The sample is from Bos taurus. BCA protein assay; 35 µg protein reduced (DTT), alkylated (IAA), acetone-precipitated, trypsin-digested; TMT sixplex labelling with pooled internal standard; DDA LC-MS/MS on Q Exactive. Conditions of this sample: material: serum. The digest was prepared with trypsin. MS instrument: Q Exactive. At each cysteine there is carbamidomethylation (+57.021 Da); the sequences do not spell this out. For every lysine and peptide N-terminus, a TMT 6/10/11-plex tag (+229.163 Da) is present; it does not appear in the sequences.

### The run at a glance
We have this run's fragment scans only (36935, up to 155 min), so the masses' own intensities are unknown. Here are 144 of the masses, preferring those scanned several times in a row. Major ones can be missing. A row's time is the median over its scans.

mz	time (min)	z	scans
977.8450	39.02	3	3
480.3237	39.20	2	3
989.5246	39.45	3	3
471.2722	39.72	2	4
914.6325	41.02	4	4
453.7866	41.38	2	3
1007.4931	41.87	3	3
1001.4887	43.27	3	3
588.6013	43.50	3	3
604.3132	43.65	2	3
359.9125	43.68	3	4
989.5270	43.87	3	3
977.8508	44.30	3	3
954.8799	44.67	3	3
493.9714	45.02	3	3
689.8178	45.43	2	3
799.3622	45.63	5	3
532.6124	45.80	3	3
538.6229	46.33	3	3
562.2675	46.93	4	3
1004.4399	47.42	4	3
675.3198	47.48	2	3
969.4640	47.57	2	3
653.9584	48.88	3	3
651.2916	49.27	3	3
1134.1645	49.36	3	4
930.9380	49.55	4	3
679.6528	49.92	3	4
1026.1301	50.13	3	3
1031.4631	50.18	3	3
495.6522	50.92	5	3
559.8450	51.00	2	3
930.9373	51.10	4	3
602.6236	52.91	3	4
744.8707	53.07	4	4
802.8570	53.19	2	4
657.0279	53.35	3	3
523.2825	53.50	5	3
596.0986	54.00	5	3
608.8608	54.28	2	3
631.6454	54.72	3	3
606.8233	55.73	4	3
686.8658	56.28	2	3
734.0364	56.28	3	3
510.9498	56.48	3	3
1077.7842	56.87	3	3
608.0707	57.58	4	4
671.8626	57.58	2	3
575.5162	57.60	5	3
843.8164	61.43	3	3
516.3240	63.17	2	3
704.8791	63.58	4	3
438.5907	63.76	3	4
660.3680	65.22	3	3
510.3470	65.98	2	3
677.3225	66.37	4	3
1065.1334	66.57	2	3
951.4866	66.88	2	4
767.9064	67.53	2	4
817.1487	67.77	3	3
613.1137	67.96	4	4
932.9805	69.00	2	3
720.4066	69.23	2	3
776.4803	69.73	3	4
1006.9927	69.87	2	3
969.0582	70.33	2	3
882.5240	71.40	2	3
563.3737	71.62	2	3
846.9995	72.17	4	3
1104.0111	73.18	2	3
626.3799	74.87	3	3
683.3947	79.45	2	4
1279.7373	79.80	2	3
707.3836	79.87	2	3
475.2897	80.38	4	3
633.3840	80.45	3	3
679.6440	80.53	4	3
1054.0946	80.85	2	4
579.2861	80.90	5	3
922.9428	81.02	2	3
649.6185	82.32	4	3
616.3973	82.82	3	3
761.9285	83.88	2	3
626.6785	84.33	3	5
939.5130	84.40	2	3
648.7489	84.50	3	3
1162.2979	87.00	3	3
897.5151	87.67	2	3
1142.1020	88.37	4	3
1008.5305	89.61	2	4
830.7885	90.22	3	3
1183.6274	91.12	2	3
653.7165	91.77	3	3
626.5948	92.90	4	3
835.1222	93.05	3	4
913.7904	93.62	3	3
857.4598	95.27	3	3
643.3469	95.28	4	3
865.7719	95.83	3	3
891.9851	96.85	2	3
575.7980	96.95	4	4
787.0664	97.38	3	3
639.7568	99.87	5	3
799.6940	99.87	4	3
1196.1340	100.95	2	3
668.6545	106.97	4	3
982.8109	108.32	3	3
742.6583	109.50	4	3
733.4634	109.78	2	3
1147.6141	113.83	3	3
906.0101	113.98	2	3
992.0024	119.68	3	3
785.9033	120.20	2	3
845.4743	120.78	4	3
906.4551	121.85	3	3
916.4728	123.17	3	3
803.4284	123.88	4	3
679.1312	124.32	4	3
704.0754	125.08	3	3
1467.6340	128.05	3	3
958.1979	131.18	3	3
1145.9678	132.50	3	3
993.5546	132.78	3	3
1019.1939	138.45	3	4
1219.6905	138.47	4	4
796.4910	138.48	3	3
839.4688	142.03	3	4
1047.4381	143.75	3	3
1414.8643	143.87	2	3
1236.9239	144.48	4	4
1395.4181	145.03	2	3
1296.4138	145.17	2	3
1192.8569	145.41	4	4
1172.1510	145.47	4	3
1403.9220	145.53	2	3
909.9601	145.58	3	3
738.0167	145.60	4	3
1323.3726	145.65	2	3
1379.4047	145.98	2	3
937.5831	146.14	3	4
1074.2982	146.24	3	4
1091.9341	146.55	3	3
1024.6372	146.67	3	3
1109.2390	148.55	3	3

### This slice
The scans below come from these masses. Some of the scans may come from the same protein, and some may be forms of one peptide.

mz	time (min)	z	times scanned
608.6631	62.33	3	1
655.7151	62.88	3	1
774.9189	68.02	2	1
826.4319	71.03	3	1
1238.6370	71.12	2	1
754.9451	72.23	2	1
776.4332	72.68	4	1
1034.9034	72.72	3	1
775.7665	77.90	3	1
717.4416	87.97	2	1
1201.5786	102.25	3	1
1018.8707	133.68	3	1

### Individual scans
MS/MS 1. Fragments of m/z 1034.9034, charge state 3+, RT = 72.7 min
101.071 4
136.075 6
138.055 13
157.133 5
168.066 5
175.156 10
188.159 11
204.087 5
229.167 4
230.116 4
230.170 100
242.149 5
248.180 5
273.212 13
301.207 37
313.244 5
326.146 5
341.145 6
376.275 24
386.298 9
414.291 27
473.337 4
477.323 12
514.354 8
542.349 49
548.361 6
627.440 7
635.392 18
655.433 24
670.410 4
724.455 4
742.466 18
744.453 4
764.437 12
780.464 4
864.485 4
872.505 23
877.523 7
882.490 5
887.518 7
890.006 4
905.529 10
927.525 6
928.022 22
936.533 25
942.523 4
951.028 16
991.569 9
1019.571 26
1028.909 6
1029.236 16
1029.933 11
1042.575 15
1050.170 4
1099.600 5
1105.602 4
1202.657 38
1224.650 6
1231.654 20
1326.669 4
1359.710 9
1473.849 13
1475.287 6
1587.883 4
Ions assigned: 376.275 y1; 477.323 y2; 548.361 y3; 635.392 y4; 764.437 y5; 877.523 y6; 991.569 y7; 1105.602 y8; 1202.657 y9; 780.464 y10^2+; 872.505 y12^2+; 936.533 y13^2+; 1042.575 y15^2+; 1099.600 y16^2+; 1224.650 y18^2+; 301.207 b1; 414.291 b2; 542.349 b3; 655.433 b4; 742.466 b5; 905.529 b6; 1019.571 b7; 1231.654 b9; 1359.710 b10; 951.028 b13^2+; 927.525 y13-H2O^2+; 928.022 y13-NH3^2+; 724.455 b5-H2O; 887.518 b6-H2O; 942.523 b13-NH3^2+; 273.212 a1; 386.298 a2; 514.354 a3; 627.440 a4; 1028.909 precursor-H2O^3+; 1029.236 precursor-NH3^3+; 242.149 int(IQ); 326.146 int(PNN); 341.145 int(PDQ); 670.410 int(QPSK); 882.490 int(PDQPSK); 101.071 imm(Q); 136.075 imm(Y); 230.170 intact tag
Matches:
1) AIQISYNPDQPSKPNNIESATK, probability 99%
Protein: Fibrinogen gamma-B chain (FGG, P12799)

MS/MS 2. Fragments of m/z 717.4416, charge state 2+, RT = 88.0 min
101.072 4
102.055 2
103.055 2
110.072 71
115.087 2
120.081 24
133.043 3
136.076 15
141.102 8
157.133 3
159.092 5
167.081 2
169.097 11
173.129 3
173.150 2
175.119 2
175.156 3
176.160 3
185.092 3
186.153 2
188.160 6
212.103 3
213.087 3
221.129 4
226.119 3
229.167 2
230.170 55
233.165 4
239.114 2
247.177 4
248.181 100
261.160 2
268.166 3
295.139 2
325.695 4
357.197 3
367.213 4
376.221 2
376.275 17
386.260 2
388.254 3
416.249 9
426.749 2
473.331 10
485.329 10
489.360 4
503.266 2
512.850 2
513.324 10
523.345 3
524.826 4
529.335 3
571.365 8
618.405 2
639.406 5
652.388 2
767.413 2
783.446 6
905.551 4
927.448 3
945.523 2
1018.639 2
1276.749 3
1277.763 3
Ions assigned: 376.275 y1; 489.360 y2; 618.405 y3; 905.551 y6; 1018.639 y7; 416.249 b1; 529.335 b2; 945.523 b6; 388.254 a1; 102.055 imm(E); 159.092 imm(W); 230.170 intact tag
Matches:
1) WISTVELK, probability 90%
Protein: Polymeric immunoglobulin receptor (PIGR, P81265)

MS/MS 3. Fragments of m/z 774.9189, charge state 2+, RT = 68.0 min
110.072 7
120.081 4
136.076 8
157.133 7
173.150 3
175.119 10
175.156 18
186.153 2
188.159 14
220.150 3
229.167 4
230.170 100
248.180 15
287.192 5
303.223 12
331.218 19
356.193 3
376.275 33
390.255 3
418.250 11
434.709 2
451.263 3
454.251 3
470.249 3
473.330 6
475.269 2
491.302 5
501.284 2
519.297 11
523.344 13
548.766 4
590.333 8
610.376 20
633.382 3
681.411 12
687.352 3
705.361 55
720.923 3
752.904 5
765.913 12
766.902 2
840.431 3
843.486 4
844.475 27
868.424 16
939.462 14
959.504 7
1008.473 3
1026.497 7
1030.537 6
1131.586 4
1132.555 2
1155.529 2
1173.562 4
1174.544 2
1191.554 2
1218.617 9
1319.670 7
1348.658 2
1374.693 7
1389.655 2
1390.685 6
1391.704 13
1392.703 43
Ions assigned: 376.275 y1; 523.344 y2; 610.376 y3; 681.411 y4; 844.475 y5; 959.504 y6; 1030.537 y7; 1131.586 y8; 1218.617 y9; 331.218 b1; 418.250 b2; 519.297 b3; 590.333 b4; 705.361 b5; 868.424 b6; 939.462 b7; 1026.497 b8; 1173.562 b9; 501.284 b3-H2O; 687.352 b5-H2O; 1008.473 b8-H2O; 303.223 a1; 390.255 a2; 491.302 a3; 840.431 a6; 765.913 precursor-H2O^2+; 120.081 imm(F); 136.076 imm(Y); 230.170 intact tag
Matches:
1) TSTADYASFK, probability 99%
Protein: Fibrinogen gamma-B chain (FGG, P12799)

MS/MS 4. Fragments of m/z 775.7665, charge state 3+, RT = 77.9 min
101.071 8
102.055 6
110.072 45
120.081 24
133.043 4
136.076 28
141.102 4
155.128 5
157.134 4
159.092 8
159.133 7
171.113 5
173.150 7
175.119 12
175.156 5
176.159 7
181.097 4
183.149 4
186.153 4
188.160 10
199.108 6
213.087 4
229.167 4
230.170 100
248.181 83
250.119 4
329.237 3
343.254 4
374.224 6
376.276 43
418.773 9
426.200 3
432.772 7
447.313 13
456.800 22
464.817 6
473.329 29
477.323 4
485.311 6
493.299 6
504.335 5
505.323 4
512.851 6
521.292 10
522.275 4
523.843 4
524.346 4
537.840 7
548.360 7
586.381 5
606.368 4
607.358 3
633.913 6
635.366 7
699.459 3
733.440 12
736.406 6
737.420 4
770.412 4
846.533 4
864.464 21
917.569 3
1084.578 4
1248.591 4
Ions assigned: 376.276 y1; 505.323 y2; 606.368 y3; 1248.591 y8; 432.772 b3^2+; 537.840 b5^2+; 846.533 b3-H2O; 102.055 imm(E); 136.076 imm(Y); 159.092 imm(W); 230.170 intact tag
Matches:
1) KNYPLPWDEDTEK isolated at M+3, probability 30%
2) anything else, probability 70%
Protein: Phosphatidylinositol-glycan-specific phospholipase D (GPLD1, P80109), if the peptide is right

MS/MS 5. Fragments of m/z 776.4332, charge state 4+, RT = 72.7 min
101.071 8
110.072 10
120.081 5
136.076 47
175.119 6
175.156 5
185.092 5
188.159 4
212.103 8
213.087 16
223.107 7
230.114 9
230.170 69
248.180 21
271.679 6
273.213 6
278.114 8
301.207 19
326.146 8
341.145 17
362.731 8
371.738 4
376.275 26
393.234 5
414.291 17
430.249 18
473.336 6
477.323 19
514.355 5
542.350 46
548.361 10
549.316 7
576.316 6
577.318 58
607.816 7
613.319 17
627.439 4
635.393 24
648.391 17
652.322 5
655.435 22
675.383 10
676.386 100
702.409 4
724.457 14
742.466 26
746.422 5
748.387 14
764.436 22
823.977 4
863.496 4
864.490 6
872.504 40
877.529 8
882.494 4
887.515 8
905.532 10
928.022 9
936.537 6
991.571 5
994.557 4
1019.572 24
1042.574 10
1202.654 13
Same neutral mass as scan 1, at another charge and at about the same time. The peaks in common include that scan's y3, y4, y5, y7, y9, y12^2+, y13^2+ and y15^2+.
Ions assigned: 376.275 y1; 477.323 y2; 548.361 y3; 635.393 y4; 764.436 y5; 991.571 y7; 1202.654 y9; 823.977 y11^2+; 872.504 y12^2+; 936.537 y13^2+; 1042.574 y15^2+; 301.207 b1; 414.291 b2; 542.350 b3; 655.435 b4; 742.466 b5; 905.532 b6; 1019.572 b7; 746.422 y5-H2O; 863.496 y12-H2O^2+; 928.022 y13-NH3^2+; 724.457 b5-H2O; 887.515 b6-H2O; 273.213 a1; 514.355 a3; 627.439 a4; 877.529 a6; 185.092 int(PS); 212.103 int(NP); 213.087 int(PD); 278.114 int(YN); 326.146 int(PNN); 341.145 int(PDQ); 882.494 int(PDQPSK); 101.071 imm(Q); 136.076 imm(Y); 230.170 intact tag
Matches:
1) AIQISYNPDQPSKPNNIESATK, probability 99%
Protein: Fibrinogen gamma-B chain (FGG, P12799)

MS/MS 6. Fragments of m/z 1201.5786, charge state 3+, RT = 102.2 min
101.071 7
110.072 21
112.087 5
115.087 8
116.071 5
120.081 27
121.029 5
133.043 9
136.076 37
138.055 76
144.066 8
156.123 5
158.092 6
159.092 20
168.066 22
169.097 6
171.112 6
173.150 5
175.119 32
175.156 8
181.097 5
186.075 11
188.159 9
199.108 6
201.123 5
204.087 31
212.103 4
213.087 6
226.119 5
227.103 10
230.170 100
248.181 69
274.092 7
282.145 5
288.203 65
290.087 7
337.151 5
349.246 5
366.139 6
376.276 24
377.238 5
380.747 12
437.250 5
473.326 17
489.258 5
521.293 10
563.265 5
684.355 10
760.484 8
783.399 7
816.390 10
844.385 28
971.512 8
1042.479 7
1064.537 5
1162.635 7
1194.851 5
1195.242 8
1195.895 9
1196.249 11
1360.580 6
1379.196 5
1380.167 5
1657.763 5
Ions assigned: 175.119 y1; 288.203 y2; 760.484 y4; 380.747 y4^2+; 971.512 y14^2+; 1064.537 y16^2+; 1379.196 y22^2+; 377.238 b1; 521.293 b3; 684.355 b4; 844.385 b5; 1042.479 b7; 1360.580 b10; 158.092 y1-NH3; 349.246 a1; 816.390 a5; 1195.242 precursor-NH3^3+; 101.071 imm(Q); 112.087 imm(R-NH3); 120.081 imm(F); 133.043 imm(C(cam)); 136.076 imm(Y); 230.170 intact tag
Matches:
1) FGSYCPTTCGIADFLNNYQTSVDKDLR isolated at M+2, probability 65%
2) FGSYCPTTCGIADFLN[Deamidated]NYQTSVDKDLR isolated at M+1, probability 10%
3) FGSYCPTTCGIADFLNN[Deamidated]YQTSVDKDLR isolated at M+1, probability 10%
4) anything else, probability 15%
Deamidation and a 13C precursor both add about 1 Da.
Protein: Fibrinogen gamma-B chain (FGG, P12799)

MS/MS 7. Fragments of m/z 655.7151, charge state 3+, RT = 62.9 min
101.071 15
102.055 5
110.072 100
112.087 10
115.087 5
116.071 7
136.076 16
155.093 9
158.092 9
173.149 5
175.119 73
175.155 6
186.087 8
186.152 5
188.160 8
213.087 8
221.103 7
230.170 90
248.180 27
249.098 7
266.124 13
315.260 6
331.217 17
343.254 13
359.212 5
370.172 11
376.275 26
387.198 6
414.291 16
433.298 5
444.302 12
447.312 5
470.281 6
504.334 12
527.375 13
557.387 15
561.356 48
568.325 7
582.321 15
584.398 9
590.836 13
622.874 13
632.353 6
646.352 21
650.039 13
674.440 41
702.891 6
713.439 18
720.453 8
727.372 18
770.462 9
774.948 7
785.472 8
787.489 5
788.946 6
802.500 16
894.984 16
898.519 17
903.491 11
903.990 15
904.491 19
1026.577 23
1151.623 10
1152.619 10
Ions assigned: 376.275 y1; 447.312 y2; 504.334 y3; 561.356 y4; 674.440 y5; 802.500 y6; 470.281 y7^2+; 343.254 b1; 414.291 b2; 527.375 b3; 584.398 b4; 713.439 b5; 770.462 b6; 898.519 b7; 1026.577 b8; 582.321 b9^2+; 646.352 b10^2+; 702.891 b11^2+; 785.472 y6-NH3; 315.260 a1; 650.039 precursor-NH3^3+; 158.092 int(GQ-CO); 186.087 int(GQ); 266.124 int(QH); 101.071 imm(Q); 102.055 imm(E); 110.072 imm(H); 230.170 intact tag
Matches:
1) LAIGEGQQHQLGGAK, probability 99%
Protein: Fibrinogen gamma-B chain (FGG, P12799)

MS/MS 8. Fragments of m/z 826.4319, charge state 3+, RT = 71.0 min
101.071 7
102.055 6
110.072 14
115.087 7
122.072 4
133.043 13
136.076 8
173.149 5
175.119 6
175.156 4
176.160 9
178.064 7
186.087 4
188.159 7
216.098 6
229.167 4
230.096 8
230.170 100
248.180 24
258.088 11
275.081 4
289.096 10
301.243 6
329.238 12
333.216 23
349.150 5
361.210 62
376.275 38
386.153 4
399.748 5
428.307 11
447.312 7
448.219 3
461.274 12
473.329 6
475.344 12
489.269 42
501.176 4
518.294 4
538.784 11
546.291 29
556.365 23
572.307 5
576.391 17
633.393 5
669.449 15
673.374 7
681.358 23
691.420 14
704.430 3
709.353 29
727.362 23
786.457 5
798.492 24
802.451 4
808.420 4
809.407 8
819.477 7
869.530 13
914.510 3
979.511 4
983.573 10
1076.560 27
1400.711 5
Ions assigned: 376.275 y1; 475.344 y2; 576.391 y3; 691.420 y4; 819.477 y5; 979.511 y6; 1076.560 y7; 538.784 y7^2+; 329.238 b1; 428.307 b2; 556.365 b3; 669.449 b4; 798.492 b5; 869.530 b6; 983.573 b7; 1400.711 b10; 802.451 y5-NH3; 301.243 a1; 501.176 int(PCQD); 101.071 imm(Q); 102.055 imm(E); 133.043 imm(C(cam)); 230.170 intact tag
Matches:
1) VVQLEANCQEPCQDTVK isolated at M+1, probability 90%
Protein: Fibrinogen gamma-B chain (FGG, P12799)

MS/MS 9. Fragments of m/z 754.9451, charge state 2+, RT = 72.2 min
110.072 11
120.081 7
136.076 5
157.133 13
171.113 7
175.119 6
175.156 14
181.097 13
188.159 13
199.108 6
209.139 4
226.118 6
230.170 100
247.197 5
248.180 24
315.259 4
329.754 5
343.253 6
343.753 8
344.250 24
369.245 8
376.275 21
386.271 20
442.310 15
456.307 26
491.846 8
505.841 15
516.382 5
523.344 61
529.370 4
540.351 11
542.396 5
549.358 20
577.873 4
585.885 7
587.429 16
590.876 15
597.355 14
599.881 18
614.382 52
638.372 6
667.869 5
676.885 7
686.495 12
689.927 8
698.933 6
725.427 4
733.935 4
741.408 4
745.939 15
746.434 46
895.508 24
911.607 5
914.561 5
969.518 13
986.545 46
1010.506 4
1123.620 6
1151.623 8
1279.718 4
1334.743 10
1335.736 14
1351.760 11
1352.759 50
Ions assigned: 376.275 y1; 523.344 y2; 638.372 y3; 895.508 y6; 1123.620 y8; 386.271 b1; 614.382 b3; 986.545 b7; 597.355 b3-NH3; 741.408 b5-NH3; 969.518 b7-NH3; 745.939 precursor-H2O^2+; 746.434 precursor-NH3^2+; 120.081 imm(F); 230.170 intact tag
Matches:
1) RLDGSLDFK, probability 99%
Protein: Fibrinogen gamma-B chain (FGG, P12799)

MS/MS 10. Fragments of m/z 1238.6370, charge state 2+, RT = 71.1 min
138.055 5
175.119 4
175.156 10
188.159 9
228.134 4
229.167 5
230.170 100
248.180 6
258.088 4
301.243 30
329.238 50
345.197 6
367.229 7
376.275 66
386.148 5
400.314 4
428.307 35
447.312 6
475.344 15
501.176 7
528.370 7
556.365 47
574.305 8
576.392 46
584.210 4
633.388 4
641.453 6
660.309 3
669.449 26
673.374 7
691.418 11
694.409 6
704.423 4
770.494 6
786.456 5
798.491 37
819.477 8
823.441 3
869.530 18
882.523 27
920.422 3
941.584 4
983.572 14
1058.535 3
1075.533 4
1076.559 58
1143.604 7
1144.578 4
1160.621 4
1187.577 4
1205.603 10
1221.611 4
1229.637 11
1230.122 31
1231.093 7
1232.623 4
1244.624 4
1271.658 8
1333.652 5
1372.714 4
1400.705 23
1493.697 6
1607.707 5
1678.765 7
Ions assigned: 376.275 y1; 475.344 y2; 576.392 y3; 691.418 y4; 819.477 y5; 1076.559 y7; 1205.603 y8; 1333.652 y9; 1493.697 y10; 1678.765 y12; 329.238 b1; 428.307 b2; 556.365 b3; 669.449 b4; 798.491 b5; 869.530 b6; 983.572 b7; 1143.604 b8; 1271.658 b9; 1400.705 b10; 301.243 a1; 400.314 a2; 528.370 a3; 641.453 a4; 770.494 a5; 1372.714 a10; 1229.637 precursor-H2O^2+; 1230.122 precursor-NH3^2+; 228.134 int(VQ); 386.148 int(PCQ); 501.176 int(PCQD); 230.170 intact tag
Matches:
1) VVQLEANCQEPCQDTVK, probability 99%
Protein: Fibrinogen gamma-B chain (FGG, P12799)

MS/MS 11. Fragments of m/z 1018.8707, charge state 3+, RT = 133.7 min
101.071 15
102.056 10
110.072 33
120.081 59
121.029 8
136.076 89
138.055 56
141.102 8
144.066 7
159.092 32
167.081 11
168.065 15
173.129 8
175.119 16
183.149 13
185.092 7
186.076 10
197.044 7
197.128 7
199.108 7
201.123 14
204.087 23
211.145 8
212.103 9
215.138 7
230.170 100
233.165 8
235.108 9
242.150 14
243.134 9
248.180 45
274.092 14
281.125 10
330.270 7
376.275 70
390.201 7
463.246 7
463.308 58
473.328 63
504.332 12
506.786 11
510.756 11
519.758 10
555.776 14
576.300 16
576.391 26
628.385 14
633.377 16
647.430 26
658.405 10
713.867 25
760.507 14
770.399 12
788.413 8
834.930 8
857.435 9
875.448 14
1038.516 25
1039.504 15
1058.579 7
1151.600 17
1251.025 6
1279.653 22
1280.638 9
Ions assigned: 376.275 y1; 463.308 y2; 576.391 y3; 647.430 y4; 760.507 y5; 628.385 b4; 788.413 b5; 875.448 b6; 1038.516 b7; 1151.600 b8; 1279.653 b9; 770.399 b5-H2O; 857.435 b6-H2O; 390.201 int(FLE); 101.071 imm(Q); 102.056 imm(E); 120.081 imm(F); 136.076 imm(Y); 230.170 intact tag
Matches:
1) AIVDCSYLQFLEMYAEMLAISK isolated at M+1, probability 99%
Protein: Phosphatidylinositol-glycan-specific phospholipase D (GPLD1, P80109)

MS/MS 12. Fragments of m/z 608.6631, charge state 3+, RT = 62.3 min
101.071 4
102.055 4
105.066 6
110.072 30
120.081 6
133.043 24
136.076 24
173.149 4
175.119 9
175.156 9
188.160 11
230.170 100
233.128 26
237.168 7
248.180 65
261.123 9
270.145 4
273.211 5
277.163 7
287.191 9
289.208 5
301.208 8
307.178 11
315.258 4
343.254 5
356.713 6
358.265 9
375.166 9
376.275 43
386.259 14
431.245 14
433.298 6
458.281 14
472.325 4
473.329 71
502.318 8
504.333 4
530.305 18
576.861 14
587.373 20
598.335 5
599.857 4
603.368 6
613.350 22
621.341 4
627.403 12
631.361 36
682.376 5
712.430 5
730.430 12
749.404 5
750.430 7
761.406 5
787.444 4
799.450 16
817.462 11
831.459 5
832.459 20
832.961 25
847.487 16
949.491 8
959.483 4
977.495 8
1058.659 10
Ions assigned: 376.275 y1; 473.329 y2; 237.168 y2^2+; 587.373 y3; 750.430 y4; 847.487 y5; 287.191 b1; 431.245 b3; 631.361 b5; 730.430 b6; 817.462 b7; 977.495 b8; 358.265 y1-H2O; 613.350 b5-H2O; 799.450 b7-H2O; 959.483 b8-H2O; 603.368 a5; 949.491 a8; 375.166 int(PYN); 133.043 imm(C(cam)); 136.076 imm(Y); 230.170 intact tag
Matches:
1) GGSVTVSCPYNPK, probability 99%
Protein: Polymeric immunoglobulin receptor (PIGR, P81265)

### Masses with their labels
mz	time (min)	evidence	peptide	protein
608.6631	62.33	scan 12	GGSVTVSCPYNPK	PIGR
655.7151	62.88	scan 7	LAIGEGQQHQLGGAK	FGG
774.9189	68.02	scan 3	TSTADYASFK	FGG
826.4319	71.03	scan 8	VVQLEANCQEPCQDTVK isolated at M+1	FGG
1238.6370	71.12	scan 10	VVQLEANCQEPCQDTVK	FGG
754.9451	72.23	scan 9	RLDGSLDFK	FGG
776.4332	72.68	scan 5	AIQISYNPDQPSKPNNIESATK	FGG
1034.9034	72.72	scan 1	AIQISYNPDQPSKPNNIESATK	FGG
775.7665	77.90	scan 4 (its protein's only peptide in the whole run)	KNYPLPWDEDTEK isolated at M+3 (only a guess)	GPLD1, if the peptide is right (rests on one peptide)
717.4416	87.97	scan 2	WISTVELK	PIGR
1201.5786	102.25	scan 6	FGSYCPTTCGIADFLNNYQTSVDKDLR isolated at M+2 (uncertain)	FGG
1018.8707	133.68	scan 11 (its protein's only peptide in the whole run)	AIVDCSYLQFLEMYAEMLAISK isolated at M+1	GPLD1 (rests on one peptide)

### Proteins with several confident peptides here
- Scans 1, 3, 5, 6, 7, 8, 9 and 10: 6 peptides of Fibrinogen gamma-B chain (FGG, P12799). These scans cover residues 39-65, 87-108, 152-168, 220-228, 282-291 and 417-431 of its 444 residues.
- Scans 2 and 12: 2 peptides of Polymeric immunoglobulin receptor (PIGR, P81265). These scans cover residues 363-375 and 448-455 of its 757 residues.